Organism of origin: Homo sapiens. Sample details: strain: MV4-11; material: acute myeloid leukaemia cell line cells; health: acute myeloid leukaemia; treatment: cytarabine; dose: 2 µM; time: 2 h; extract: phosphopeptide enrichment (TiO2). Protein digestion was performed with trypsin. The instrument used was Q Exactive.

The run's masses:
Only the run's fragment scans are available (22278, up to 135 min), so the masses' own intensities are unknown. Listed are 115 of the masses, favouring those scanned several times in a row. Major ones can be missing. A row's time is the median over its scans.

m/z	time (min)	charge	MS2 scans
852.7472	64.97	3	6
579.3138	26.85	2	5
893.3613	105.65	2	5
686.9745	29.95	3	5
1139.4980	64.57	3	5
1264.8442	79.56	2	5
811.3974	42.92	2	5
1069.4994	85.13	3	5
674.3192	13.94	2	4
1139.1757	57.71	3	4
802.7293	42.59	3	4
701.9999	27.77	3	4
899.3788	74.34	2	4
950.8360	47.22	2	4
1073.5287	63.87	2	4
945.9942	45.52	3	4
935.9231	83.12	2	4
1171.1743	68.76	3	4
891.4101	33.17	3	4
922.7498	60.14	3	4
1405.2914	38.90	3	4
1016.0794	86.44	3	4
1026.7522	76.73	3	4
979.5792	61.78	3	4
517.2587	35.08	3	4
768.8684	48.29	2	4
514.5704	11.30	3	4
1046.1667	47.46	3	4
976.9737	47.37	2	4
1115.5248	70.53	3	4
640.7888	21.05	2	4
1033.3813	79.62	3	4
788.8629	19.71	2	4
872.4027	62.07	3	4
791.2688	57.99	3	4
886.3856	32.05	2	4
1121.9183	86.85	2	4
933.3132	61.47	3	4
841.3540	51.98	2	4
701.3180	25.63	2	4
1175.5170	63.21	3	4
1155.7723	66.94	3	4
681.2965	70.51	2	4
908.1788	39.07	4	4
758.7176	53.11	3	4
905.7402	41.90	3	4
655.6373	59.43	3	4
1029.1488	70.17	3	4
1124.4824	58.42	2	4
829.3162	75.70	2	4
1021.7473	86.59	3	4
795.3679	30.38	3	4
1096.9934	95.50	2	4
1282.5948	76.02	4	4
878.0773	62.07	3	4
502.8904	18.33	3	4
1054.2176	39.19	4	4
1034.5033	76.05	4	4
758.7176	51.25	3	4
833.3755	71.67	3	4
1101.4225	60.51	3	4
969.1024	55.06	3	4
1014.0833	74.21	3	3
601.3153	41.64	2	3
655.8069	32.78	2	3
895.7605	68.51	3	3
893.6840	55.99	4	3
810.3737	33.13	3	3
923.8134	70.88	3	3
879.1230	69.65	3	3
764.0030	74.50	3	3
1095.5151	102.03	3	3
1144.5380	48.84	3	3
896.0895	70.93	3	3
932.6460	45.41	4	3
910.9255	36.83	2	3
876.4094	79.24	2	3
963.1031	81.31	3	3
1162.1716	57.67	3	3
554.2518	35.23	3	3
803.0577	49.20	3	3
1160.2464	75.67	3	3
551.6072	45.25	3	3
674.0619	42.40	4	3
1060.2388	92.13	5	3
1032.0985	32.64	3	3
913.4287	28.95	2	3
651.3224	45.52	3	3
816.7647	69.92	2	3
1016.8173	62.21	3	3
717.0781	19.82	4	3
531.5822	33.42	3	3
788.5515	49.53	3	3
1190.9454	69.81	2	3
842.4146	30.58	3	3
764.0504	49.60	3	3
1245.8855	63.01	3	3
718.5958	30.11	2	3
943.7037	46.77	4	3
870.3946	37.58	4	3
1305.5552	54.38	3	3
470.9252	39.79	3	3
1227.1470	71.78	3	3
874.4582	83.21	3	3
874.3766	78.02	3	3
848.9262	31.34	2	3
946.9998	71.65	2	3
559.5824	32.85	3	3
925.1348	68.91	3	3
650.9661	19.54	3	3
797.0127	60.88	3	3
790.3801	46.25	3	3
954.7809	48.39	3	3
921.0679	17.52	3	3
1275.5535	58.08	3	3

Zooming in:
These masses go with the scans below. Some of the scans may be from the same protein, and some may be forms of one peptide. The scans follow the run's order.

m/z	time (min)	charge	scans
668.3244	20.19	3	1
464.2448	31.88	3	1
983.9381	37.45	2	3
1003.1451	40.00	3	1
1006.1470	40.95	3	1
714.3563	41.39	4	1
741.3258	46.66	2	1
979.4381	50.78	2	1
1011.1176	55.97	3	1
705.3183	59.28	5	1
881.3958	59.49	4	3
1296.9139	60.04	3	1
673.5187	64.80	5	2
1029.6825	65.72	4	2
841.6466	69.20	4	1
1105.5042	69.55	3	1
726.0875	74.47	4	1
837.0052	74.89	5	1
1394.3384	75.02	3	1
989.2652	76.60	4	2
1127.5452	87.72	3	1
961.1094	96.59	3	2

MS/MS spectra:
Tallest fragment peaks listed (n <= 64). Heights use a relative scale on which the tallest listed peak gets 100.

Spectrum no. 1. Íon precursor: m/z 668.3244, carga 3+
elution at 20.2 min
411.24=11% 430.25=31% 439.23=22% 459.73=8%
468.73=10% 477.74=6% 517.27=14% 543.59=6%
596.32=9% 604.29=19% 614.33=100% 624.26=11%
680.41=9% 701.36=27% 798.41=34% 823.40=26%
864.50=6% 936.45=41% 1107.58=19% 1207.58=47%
Likeliest peptide: LKPGGVGAPSSSS(+79.97)PSPSPSAR [55%]; alternatively LKPGGVGAPSSS(+79.97)SPSPSPSAR [20%]; alternatively LKPGGVGAPSS(+79.97)SSPSPSPSAR [10%]
The site of the modification is ambiguous.
Source protein: Symplekin (SYMPK, Q92797)
Identified fragments (best match):
| m/z | ion |
|---|---|
| 430.25 | y4 |
| 517.27 | y5 |
| 614.33 | y6 |
| 701.36 | y7 |
| 798.41 | y8 |
| 680.41 | b8 |
| 864.50 | b10 |
| 596.32 | y6-18 |
| 477.74 | y10-98^2 |
| 936.45 | y20-18^2 |
| 1107.58 | b13-98 |
| 439.23 | PGGVGA internal |

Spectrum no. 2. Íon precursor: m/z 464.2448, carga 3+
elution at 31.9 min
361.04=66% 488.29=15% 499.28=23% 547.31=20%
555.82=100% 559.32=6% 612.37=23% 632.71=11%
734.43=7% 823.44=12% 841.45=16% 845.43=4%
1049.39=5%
Likeliest peptide: S(+79.97)LLRPGQAAELR [99%]
Source protein: Dedicator of cytokinesis protein 10 (DOCK10, Q96BY6)
Identified fragments:
| m/z | ion |
|---|---|
| 488.29 | y4 |
| 559.32 | y5 |
| 841.45 | y8 |
| 499.28 | y9^2 |
| 555.82 | y10^2 |
| 612.37 | y11^2 |
| 823.44 | y8-18 |
| 547.31 | y10-17^2 |
| 734.43 | b7-98 |

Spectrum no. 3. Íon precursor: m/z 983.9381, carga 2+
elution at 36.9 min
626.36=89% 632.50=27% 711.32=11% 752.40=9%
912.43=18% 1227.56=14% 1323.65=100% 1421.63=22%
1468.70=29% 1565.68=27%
Likeliest peptide: NSSLGSPSNLC(+57.02)GS(+79.97)PPGSIR [90%]
Source protein: RING finger protein unkempt homolog (UNK, Q9C0B0)
Identified fragments:
| m/z | ion |
|---|---|
| 626.36 | y6 |
| 1421.63 | y13 |
| 711.32 | y13^2 |
| 1565.68 | y15 |
| 752.40 | y8-98 |
| 912.43 | y9-98 |
| 1323.65 | y13-98 |

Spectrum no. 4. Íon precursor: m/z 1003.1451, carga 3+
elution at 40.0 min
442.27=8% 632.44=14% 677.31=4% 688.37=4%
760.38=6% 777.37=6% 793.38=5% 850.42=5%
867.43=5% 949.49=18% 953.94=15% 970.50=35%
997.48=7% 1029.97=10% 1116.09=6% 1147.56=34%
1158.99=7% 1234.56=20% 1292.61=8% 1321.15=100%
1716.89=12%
Likeliest peptide: KAS(+79.97)PEAASTPRDPIDVDLDVSNTTTAQK [55%]
Source protein: a variant or close relative of Protein PML (PML, P29590), if the peptide is right
Identified fragments:
| m/z | ion |
|---|---|
| 850.42 | y8 |
| 949.49 | y9 |
| 1292.61 | y12 |
| 1716.89 | y16 |
| 1321.15 | y25^2 |
| 1029.97 | b19^2 |
| 970.50 | prec-98^3 |
| 997.48 | prec-17^3 |

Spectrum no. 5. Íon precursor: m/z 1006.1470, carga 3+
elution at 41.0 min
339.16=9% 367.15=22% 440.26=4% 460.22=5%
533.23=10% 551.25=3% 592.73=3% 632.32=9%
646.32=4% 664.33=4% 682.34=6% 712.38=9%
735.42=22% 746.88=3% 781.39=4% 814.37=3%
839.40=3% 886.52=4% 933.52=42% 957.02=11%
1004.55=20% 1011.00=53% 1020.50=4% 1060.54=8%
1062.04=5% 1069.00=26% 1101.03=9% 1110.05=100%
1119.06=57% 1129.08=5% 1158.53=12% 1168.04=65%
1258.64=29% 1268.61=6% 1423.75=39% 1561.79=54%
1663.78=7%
Likeliest peptide: EPSAPSIPTPAYQSS(+79.97)PAGGHAPTPPTPAPR [85%]
Source protein: Programmed cell death 6-interacting protein (PDCD6IP, Q8WUM4)
Identified fragments:
| m/z | ion |
|---|---|
| 440.26 | y4 |
| 735.42 | y7 |
| 933.52 | y9 |
| 1004.55 | y10 |
| 1423.75 | y15 |
| 712.38 | y15^2 |
| 839.40 | y17^2 |
| 1069.00 | y21^2 |
| 1168.04 | y23^2 |
| 682.34 | b7 |
| 746.88 | y16-98^2 |
| 1119.06 | y23-98^2 |
| 551.25 | b6-18 |
| 664.33 | b7-18 |
| 1663.78 | b17-98 |
| 460.22 | PAYQ internal |

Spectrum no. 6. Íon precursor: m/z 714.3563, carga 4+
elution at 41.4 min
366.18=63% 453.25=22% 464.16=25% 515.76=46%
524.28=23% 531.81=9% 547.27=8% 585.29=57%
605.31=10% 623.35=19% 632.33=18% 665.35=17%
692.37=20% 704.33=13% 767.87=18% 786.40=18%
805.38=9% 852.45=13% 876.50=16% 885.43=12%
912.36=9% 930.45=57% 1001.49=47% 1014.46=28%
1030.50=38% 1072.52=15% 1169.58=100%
Likeliest peptide: LAS(+79.97)VPAGGAVAVSAAPGSAAPAAGSAPAAAEEK [35%]; alternatively LASVPAGGAVAVSAAPGS(+79.97)AAPAAGSAPAAAEEK [15%]; alternatively LASVPAGGAVAVS(+79.97)AAPGSAAPAAGSAPAAAEEK [5%]
The site of the modification is ambiguous.
Source protein: Large ribosomal subunit protein P2 (RPLP2, P05387), if the peptide is right
Identified fragments (best match):
| m/z | ion |
|---|---|
| 547.27 | y5 |
| 786.40 | y8 |
| 930.45 | y10 |
| 1001.49 | y11 |
| 1072.52 | y12 |
| 1169.58 | y13 |
| 585.29 | y13^2 |
| 767.87 | y18-18^2 |
| 885.43 | b10-18 |
| 876.50 | b11-98 |
| 453.25 | PAGGAV internal |

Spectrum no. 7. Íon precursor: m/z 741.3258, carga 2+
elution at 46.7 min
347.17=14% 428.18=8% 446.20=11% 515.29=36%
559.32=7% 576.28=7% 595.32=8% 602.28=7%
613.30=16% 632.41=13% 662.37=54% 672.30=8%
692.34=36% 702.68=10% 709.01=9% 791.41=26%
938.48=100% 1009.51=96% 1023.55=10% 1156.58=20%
Likeliest peptide: SAS(+79.97)FAFEFPKDR [95%]; alternatively S(+79.97)ASFAFEFPKDR [5%]
The site of the modification is ambiguous.
Source protein: Inactive tyrosine-protein kinase PRAG1 (PRAG1, Q86YV5)
Identified fragments (best match):
| m/z | ion |
|---|---|
| 515.29 | y4 |
| 662.37 | y5 |
| 791.41 | y6 |
| 938.48 | y7 |
| 1009.51 | y8 |
| 1156.58 | y9 |
| 613.30 | y10-98^2 |
| 446.20 | b5-98 |
| 692.34 | prec-98^2 |

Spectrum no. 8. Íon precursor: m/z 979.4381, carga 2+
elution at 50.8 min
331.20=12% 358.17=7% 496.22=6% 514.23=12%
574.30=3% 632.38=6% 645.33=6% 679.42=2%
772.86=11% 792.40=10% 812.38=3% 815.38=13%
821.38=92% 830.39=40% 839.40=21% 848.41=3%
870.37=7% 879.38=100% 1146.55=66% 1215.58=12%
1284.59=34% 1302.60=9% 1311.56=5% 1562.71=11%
Likeliest peptide: LSPPYSS(+79.97)PQEFAQDVGR [98%]
Source protein: Transcription intermediary factor 1-beta (TRIM28, Q13263)
Identified fragments:
| m/z | ion |
|---|---|
| 574.30 | y5 |
| 792.40 | y7 |
| 1146.55 | y10 |
| 879.38 | y15^2 |
| 645.33 | b6 |
| 1302.60 | y12-98 |
| 1562.71 | y14-98 |
| 830.39 | y15-98^2 |
| 870.37 | y15-18^2 |
| 1215.58 | b11-98 |

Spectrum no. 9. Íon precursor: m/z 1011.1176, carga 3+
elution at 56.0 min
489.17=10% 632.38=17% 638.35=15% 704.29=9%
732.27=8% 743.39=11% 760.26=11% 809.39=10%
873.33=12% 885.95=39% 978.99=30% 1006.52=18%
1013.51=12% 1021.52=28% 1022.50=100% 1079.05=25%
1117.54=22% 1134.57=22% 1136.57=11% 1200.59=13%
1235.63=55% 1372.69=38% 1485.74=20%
Likeliest peptide: WDS(+79.97)YENLSADGEVLHTQGPVDGSLYAK [50%]; alternatively WDSY(+79.97)ENLSADGEVLHTQGPVDGSLYAK [40%]
The site of the modification is ambiguous.
Source protein: Tensin-3 (TNS3, Q68CZ2)
Identified fragments (best match):
| m/z | ion |
|---|---|
| 638.35 | y6 |
| 1006.52 | y10 |
| 1134.57 | y11 |
| 1235.63 | y12 |
| 1372.69 | y13 |
| 1485.74 | y14 |
| 743.39 | y14^2 |
| 885.95 | y17^2 |
| 978.99 | y19^2 |
| 1022.50 | y20^2 |
| 1079.05 | y21^2 |
| 1200.59 | y23^2 |
| 1117.54 | y11-17 |
| 1013.51 | y20-18^2 |

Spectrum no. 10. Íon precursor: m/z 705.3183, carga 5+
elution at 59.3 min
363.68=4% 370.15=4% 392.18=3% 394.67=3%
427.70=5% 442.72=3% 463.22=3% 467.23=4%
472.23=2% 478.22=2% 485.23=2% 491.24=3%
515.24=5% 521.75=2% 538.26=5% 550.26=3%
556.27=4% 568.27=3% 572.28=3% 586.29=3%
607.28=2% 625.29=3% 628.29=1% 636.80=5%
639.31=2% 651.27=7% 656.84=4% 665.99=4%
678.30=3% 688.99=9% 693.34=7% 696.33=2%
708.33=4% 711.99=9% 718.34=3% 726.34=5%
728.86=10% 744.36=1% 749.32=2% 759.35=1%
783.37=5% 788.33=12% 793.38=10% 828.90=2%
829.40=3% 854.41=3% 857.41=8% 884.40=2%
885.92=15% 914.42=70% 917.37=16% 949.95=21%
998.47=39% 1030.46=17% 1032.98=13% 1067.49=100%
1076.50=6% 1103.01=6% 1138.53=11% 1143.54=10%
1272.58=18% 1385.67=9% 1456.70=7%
Likeliest peptide: STAPSAAASASASAAASS(+79.97)PAGGGAEALELLEHC(+57.02)GVC(+57.02)R [90%]
Source protein: Transcription intermediary factor 1-beta (TRIM28, Q13263)
Identified fragments:
| m/z | ion |
|---|---|
| 491.24 | y4 |
| 651.27 | y5 |
| 788.33 | y6 |
| 394.67 | y6^2 |
| 917.37 | y7 |
| 1030.46 | y8 |
| 1143.54 | y9 |
| 572.28 | y9^2 |
| 1272.58 | y10 |
| 636.80 | y10^2 |
| 1385.67 | y11 |
| 693.34 | y11^2 |
| 1456.70 | y12 |
| 728.86 | y12^2 |
| 793.38 | y13^2 |
| 828.90 | y14^2 |
| 857.41 | y15^2 |
| 885.92 | y16^2 |
| 914.42 | y17^2 |
| 949.95 | y18^2 |
| 998.47 | y19^2 |
| 665.99 | y19^3 |
| 515.24 | b6 |
| 586.29 | b7 |
| 744.36 | b9 |
| 628.29 | y10-17^2 |
| 1032.98 | y20-98^2 |
| 1076.50 | y21-98^2 |
| 568.27 | b7-18 |
| 639.31 | b8-18 |
| 726.34 | b9-18 |
| 884.40 | b11-18 |
| 829.40 | y14^2 13C |

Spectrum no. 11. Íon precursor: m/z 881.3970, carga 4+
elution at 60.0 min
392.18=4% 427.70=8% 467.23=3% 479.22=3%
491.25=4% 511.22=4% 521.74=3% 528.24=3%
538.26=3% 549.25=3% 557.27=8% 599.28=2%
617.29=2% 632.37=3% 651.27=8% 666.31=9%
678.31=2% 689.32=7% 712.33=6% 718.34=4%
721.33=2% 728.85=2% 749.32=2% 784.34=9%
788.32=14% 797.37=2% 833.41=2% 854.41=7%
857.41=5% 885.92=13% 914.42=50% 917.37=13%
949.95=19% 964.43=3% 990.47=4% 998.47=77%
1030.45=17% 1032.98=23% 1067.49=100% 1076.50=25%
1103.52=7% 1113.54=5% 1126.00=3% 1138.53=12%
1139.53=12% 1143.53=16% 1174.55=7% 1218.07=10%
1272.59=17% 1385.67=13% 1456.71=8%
The same neutral mass as scan 10, at another charge. Recurring here: that scan's y11, y12, y12^2, y15^2, y16^2, y17^2, y18^2 and y19^2.
Likeliest peptide: STAPSAAASASASAAASS(+79.97)PAGGGAEALELLEHC(+57.02)GVC(+57.02)R [65%]; alternatively STAPS(+79.97)AAASASASAAASSPAGGGAEALELLEHC(+57.02)GVC(+57.02)R [5%]
The site of the modification is ambiguous.
Source protein: Transcription intermediary factor 1-beta (TRIM28, Q13263), if the peptide is right
Identified fragments (best match):
| m/z | ion |
|---|---|
| 491.25 | y4 |
| 651.27 | y5 |
| 788.32 | y6 |
| 917.37 | y7 |
| 1030.45 | y8 |
| 1143.53 | y9 |
| 1272.59 | y10 |
| 1385.67 | y11 |
| 1456.71 | y12 |
| 728.85 | y12^2 |
| 857.41 | y15^2 |
| 885.92 | y16^2 |
| 914.42 | y17^2 |
| 949.95 | y18^2 |
| 998.47 | y19^2 |
| 1032.98 | y20-98^2 |
| 1076.50 | y21-98^2 |
| 797.37 | b10-18 |
| 1113.54 | b14-18 |

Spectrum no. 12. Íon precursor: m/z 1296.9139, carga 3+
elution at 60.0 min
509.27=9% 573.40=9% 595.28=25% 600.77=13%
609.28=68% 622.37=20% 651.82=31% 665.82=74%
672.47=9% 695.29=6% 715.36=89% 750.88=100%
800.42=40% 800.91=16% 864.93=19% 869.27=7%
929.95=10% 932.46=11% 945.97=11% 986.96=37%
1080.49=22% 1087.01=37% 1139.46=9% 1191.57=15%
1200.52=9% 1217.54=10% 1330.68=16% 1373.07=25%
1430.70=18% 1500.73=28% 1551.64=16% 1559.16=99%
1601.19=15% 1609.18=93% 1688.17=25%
Likeliest peptide: no reliable match

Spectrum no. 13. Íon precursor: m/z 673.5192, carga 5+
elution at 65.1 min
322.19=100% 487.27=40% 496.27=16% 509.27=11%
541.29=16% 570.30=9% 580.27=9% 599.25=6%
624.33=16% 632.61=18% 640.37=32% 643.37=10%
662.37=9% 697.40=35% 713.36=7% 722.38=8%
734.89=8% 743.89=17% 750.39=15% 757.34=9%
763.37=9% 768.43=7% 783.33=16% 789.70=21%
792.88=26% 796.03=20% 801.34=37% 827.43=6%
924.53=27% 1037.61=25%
Likeliest peptide: no reliable match

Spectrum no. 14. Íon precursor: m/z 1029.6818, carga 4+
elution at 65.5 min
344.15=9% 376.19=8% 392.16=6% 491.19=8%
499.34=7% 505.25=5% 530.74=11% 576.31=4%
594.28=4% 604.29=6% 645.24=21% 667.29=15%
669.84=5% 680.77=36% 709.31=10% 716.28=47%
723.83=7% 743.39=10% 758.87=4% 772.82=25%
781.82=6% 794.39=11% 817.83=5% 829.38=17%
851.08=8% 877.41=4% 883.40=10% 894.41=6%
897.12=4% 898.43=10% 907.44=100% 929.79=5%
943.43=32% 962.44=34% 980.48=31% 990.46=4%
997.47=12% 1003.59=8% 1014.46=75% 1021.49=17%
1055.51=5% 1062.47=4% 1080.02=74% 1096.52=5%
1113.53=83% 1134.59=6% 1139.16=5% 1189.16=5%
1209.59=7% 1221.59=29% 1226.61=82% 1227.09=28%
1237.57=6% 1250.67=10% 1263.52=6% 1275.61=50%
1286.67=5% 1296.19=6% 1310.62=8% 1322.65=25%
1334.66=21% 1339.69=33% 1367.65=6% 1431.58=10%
Likeliest peptide: IFDEVMGC(+57.02)FSDS(+79.97)PPQS(+79.97)PTFPEAGHTSLYDEDKVPR [65%]; alternatively IFDEVMGC(+57.02)FS(+79.97)DSPPQS(+79.97)PTFPEAGHTSLYDEDKVPR [20%]
The site of the modification is ambiguous.
Source protein: Acetyl-CoA carboxylase 1 (ACACA, Q13085)
Identified fragments (best match):
| m/z | ion |
|---|---|
| 499.34 | y4 |
| 1021.49 | y8 |
| 1134.59 | y9 |
| 1221.59 | y10 |
| 1322.65 | y11 |
| 758.87 | y13^2 |
| 794.39 | y14^2 |
| 907.44 | y16^2 |
| 1080.02 | y19^2 |
| 883.40 | y23^3 |
| 376.19 | b3 |
| 604.29 | b5 |
| 898.43 | y16-18^2 |
| 1227.09 | y22-98^2 |
| 1275.61 | y23-98^2 |

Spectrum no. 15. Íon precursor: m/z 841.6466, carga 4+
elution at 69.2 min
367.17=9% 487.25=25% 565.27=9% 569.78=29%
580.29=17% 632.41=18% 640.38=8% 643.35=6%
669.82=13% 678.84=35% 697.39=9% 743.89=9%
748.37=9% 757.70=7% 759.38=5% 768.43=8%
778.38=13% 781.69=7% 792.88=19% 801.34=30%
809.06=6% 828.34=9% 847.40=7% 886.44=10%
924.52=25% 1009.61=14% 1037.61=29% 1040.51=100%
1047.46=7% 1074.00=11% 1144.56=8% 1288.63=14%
Likeliest peptide: RVVLGDGVQLPPGDYSTT(+79.97)PGGTLFSTT(+79.97)PGGTR [15%]; alternatively RVVLGDGVQLPPGDYSTTPGGTLFS(+79.97)TT(+79.97)PGGTR [5%]; alternatively RVVLGDGVQLPPGDYS(+79.97)TTPGGTLFSTT(+79.97)PGGTR [5%]; alternatively RVVLGDGVQLPPGDYSTTPGGTLFST(+79.97)T(+79.97)PGGTR [5%]
The site of the modification is ambiguous.
Source protein: Eukaryotic translation initiation factor 4E-binding protein 1 (EIF4EBP1, Q13541), if the peptide is right
Identified fragments (best match):
| m/z | ion |
|---|---|
| 487.25 | y5 |
| 640.38 | b6 |
| 697.39 | b7 |
| 924.52 | b9 |
| 1037.61 | b10 |
| 1074.00 | b21^2 |
| 1009.61 | a10 |

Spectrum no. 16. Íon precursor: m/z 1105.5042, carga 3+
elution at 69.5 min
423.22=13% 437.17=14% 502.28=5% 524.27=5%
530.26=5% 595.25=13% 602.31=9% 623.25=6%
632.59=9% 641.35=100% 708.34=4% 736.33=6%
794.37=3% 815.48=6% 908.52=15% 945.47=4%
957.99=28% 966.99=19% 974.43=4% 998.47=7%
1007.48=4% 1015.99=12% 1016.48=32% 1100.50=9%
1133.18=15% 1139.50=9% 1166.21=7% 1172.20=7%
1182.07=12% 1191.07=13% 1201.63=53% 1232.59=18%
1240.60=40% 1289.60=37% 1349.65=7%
Likeliest peptide: SSFDWLTGSSTDPLVDHTS(+79.97)PSSDSLLFAHK [80%]; alternatively SSFDWLTGSSTDPLVDHT(+79.97)SPSSDSLLFAHK [5%]
The site of the modification is ambiguous.
Source protein: DNA-dependent protein kinase catalytic subunit (PRKDC, P78527)
Identified fragments (best match):
| m/z | ion |
|---|---|
| 502.28 | y4 |
| 815.48 | y7 |
| 1201.63 | y11 |
| 1015.99 | y18^2 |
| 998.47 | y27^3 |
| 437.17 | b4 |
| 623.25 | b5 |
| 736.33 | b6 |
| 966.99 | y18-98^2 |
| 1100.50 | b21-98^2 |
| 595.25 | a5 |
| 708.34 | a6 |

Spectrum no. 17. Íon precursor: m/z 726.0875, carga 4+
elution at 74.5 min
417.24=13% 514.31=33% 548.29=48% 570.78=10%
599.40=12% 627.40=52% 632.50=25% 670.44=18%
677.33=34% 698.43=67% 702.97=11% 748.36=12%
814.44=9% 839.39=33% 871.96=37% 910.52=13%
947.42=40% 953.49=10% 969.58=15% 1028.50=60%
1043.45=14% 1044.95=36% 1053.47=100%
Likeliest peptide: RPLFLAPDFDRWLDES(+79.97)DAEMELR [90%]
Source protein: Very-long-chain (3R)-3-hydroxyacyl-CoA dehydratase 3 (HACD3, Q9P035)
Identified fragments:
| m/z | ion |
|---|---|
| 417.24 | y3 |
| 548.29 | y4 |
| 677.33 | y5 |
| 748.36 | y6 |
| 514.31 | b4 |
| 627.40 | b5 |
| 698.43 | b6 |
| 910.52 | b8 |
| 814.44 | b13^2 |
| 871.96 | b14^2 |
| 947.42 | y15-98^2 |
| 1053.47 | y17-98^2 |
| 1028.50 | b17-98^2 |
| 599.40 | a5 |
| 670.44 | a6 |

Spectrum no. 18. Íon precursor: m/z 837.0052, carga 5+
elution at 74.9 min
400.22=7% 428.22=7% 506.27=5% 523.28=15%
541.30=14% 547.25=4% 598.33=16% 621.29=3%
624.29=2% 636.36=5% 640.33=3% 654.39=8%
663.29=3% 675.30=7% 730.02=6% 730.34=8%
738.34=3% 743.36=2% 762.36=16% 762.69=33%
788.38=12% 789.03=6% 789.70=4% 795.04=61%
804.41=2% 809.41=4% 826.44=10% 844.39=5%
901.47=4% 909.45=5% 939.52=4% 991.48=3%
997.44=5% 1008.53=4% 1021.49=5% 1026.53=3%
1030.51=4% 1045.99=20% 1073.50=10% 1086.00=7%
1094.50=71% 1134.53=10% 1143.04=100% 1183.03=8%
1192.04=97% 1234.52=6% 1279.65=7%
Likeliest peptide: EALNIIGDISTSTVSTPVPPPVDDTWLQSASSHS(+79.97)PTPQR [50%]; alternatively EALNIIGDISTSTVSTPVPPPVDDTWLQSAS(+79.97)SHSPTPQR [20%]; alternatively EALNIIGDISTSTVSTPVPPPVDDTWLQS(+79.97)ASSHSPTPQR [15%]
The site of the modification is ambiguous.
Source protein: Dynamin-2 (DNM2, P50570)
Identified fragments (best match):
| m/z | ion |
|---|---|
| 400.22 | y3 |
| 598.33 | y5 |
| 1234.52 | y11 |
| 738.34 | y13^2 |
| 730.34 | y19^3 |
| 762.69 | y20^3 |
| 1192.04 | y21^2 |
| 795.04 | y21^3 |
| 428.22 | b4 |
| 541.30 | b5 |
| 654.39 | b6 |
| 826.44 | b8 |
| 939.52 | b9 |
| 1026.53 | b10 |
| 804.41 | y7-98 |
| 1045.99 | y19-98^2 |
| 1086.00 | y19-18^2 |
| 1134.53 | y20-18^2 |
| 1143.04 | y21-98^2 |
| 1183.03 | y21-18^2 |
| 523.28 | b5-18 |
| 636.36 | b6-18 |
| 809.41 | b8-17 |
| 1008.53 | b10-18 |
| 621.29 | PPPVDD internal |

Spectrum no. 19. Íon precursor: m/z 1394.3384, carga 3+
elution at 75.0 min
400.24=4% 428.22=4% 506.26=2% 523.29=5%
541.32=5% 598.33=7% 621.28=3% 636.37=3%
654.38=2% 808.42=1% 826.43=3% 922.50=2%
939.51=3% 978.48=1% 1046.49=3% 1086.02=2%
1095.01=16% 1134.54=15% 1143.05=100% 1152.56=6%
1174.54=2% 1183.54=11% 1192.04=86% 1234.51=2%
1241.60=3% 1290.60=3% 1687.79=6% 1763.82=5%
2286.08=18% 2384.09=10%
Likeliest peptide: EALNIIGDISTSTVSTPVPPPVDDTWLQSASSHS(+79.97)PTPQR [45%]; alternatively EALNIIGDISTSTVSTPVPPPVDDTWLQSASS(+79.97)HSPTPQR [20%]; alternatively EALNIIGDISTSTVSTPVPPPVDDTWLQSAS(+79.97)SHSPTPQR [20%]
The site of the modification is ambiguous.
Source protein: Dynamin-2 (DNM2, P50570)
Identified fragments (best match):
| m/z | ion |
|---|---|
| 400.24 | y3 |
| 598.33 | y5 |
| 1234.51 | y11 |
| 1192.04 | y21^2 |
| 1241.60 | y22^2 |
| 428.22 | b4 |
| 654.38 | b6 |
| 826.43 | b8 |
| 939.51 | b9 |
| 978.48 | y9-98 |
| 1143.05 | y21-98^2 |
| 1183.54 | y21-17^2 |
| 523.29 | b5-18 |
| 636.37 | b6-18 |
| 808.42 | b8-18 |
| 922.50 | b9-17 |
| 506.26 | PPPVD internal |

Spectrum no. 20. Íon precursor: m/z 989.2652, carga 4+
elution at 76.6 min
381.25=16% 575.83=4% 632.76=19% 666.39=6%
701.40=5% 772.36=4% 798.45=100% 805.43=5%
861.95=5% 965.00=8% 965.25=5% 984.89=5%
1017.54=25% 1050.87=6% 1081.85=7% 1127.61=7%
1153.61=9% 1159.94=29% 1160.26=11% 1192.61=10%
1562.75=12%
Likeliest peptide: VPLAPITDPQQLQLS(+79.97)PLKGLSLVDKENT(+79.97)PPALSGTR [35%]; alternatively VPLAPITDPQQLQLS(+79.97)PLKGLS(+79.97)LVDKENTPPALSGTR [10%]; alternatively VPLAPITDPQQLQLSPLKGLS(+79.97)LVDKENT(+79.97)PPALSGTR [5%]; alternatively VPLAPIT(+79.97)DPQQLQLSPLKGLSLVDKENT(+79.97)PPALSGTR [5%]
The site of the modification is ambiguous.
Source protein: Ribonucleoside-diphosphate reductase subunit M2 (RRM2, P31350), if the peptide is right
Identified fragments (best match):
| m/z | ion |
|---|---|
| 701.40 | y7 |
| 798.45 | y8 |
| 381.25 | b4 |

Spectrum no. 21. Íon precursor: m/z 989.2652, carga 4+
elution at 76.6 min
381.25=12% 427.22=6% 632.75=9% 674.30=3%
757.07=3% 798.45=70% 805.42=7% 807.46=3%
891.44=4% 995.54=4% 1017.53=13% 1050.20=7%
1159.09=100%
Likeliest peptide: VPLAPITDPQQLQLS(+79.97)PLKGLSLVDKENT(+79.97)PPALSGTR [40%]; alternatively VPLAPITDPQQLQLSPLKGLS(+79.97)LVDKENT(+79.97)PPALSGTR [5%]; alternatively VPLAPITDPQQLQLS(+79.97)PLKGLS(+79.97)LVDKENTPPALSGTR [5%]
The site of the modification is ambiguous.
Source protein: Ribonucleoside-diphosphate reductase subunit M2 (RRM2, P31350), if the peptide is right
Identified fragments (best match):
| m/z | ion |
|---|---|
| 798.45 | y8 |
| 1017.53 | y27^3 |
| 381.25 | b4 |
| 807.46 | b8 |
| 995.54 | y10-98 |
| 427.22 | PITD internal |

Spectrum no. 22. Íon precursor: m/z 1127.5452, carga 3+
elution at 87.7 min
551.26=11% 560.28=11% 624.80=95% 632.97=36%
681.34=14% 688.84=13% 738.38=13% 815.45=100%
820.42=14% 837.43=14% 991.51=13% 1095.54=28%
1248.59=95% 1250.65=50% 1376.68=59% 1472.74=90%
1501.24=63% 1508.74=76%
Likeliest peptide: GPQGPGGGGINVQEILTSIMGS(+79.97)PNSHPSEELLK [60%]
Source protein: Serine/threonine-protein phosphatase 1 regulatory subunit 10 (PPP1R10, Q96QC0), if the peptide is right
Identified fragments:
| m/z | ion |
|---|---|
| 815.45 | y7 |
| 1250.65 | y11 |
| 1472.74 | y28^2 |
| 551.26 | b7 |
| 991.51 | b12 |
| 1248.59 | b14 |
| 1376.68 | y13-98 |
| 688.84 | y13-98^2 |

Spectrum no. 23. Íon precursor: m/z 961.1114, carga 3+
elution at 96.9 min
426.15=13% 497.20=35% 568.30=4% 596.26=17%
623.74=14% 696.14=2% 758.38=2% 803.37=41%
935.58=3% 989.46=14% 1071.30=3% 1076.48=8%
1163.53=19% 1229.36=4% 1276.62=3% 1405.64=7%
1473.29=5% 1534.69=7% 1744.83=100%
Likeliest peptide: AGVQPGTFDGVLMDLGC(+57.02)SSMQLDTPER [60%]
Source protein: 12S rRNA N(4)-cytidine methyltransferase METTL15 (METTL15, A6NJ78) (or a close relative), if the peptide is right
Identified fragments:
| m/z | ion |
|---|---|
| 989.46 | y8 |
| 1163.53 | y10 |
| 1405.64 | y26^2 |
| 758.38 | b8 |

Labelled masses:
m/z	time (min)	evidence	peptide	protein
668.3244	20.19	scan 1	LKPGGVGAPSSSS(+79.97)PSPSPSAR (site uncertain)	SYMPK
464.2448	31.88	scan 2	S(+79.97)LLRPGQAAELR	DOCK10
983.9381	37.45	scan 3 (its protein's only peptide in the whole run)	NSSLGSPSNLC(+57.02)GS(+79.97)PPGSIR	UNK (rests on one peptide)
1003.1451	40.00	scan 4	KAS(+79.97)PEAASTPRDPIDVDLDVSNTTTAQK (uncertain)	a variant or close relative of PML, if the peptide is right
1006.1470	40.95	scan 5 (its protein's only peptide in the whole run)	EPSAPSIPTPAYQSS(+79.97)PAGGHAPTPPTPAPR	PDCD6IP (rests on one peptide)
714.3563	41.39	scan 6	LAS(+79.97)VPAGGAVAVSAAPGSAAPAAGSAPAAAEEK (only a guess)	RPLP2, if the peptide is right
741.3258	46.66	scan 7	SAS(+79.97)FAFEFPKDR (site uncertain)	PRAG1
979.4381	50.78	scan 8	LSPPYSS(+79.97)PQEFAQDVGR	TRIM28
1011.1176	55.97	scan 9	WDS(+79.97)YENLSADGEVLHTQGPVDGSLYAK (site uncertain)	TNS3
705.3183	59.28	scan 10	STAPSAAASASASAAASS(+79.97)PAGGGAEALELLEHC(+57.02)GVC(+57.02)R	TRIM28
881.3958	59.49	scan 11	STAPSAAASASASAAASS(+79.97)PAGGGAEALELLEHC(+57.02)GVC(+57.02)R (uncertain)	TRIM28, if the peptide is right
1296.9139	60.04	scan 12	no label	-
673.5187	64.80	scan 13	no label	-
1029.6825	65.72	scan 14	IFDEVMGC(+57.02)FSDS(+79.97)PPQS(+79.97)PTFPEAGHTSLYDEDKVPR (site uncertain)	ACACA
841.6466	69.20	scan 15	RVVLGDGVQLPPGDYSTT(+79.97)PGGTLFSTT(+79.97)PGGTR (only a guess)	EIF4EBP1, if the peptide is right
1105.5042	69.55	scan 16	SSFDWLTGSSTDPLVDHTS(+79.97)PSSDSLLFAHK (site uncertain)	PRKDC
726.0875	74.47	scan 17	RPLFLAPDFDRWLDES(+79.97)DAEMELR	HACD3
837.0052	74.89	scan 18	EALNIIGDISTSTVSTPVPPPVDDTWLQSASSHS(+79.97)PTPQR (site uncertain)	DNM2
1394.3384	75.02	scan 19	EALNIIGDISTSTVSTPVPPPVDDTWLQSASSHS(+79.97)PTPQR (site uncertain)	DNM2
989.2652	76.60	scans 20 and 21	VPLAPITDPQQLQLS(+79.97)PLKGLSLVDKENT(+79.97)PPALSGTR (only a guess)	RRM2, if the peptide is right
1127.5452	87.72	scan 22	GPQGPGGGGINVQEILTSIMGS(+79.97)PNSHPSEELLK (uncertain)	PPP1R10, if the peptide is right
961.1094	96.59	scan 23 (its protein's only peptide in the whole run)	AGVQPGTFDGVLMDLGC(+57.02)SSMQLDTPER (uncertain)	METTL15 (or a close relative), if the peptide is right (rests on one peptide)

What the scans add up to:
- Scans 8 and 10: 2 peptides of Transcription intermediary factor 1-beta (TRIM28, Q13263). These scans cover residues 33-69 and 751-767 of its 835 residues. Scan 11 may belong here too.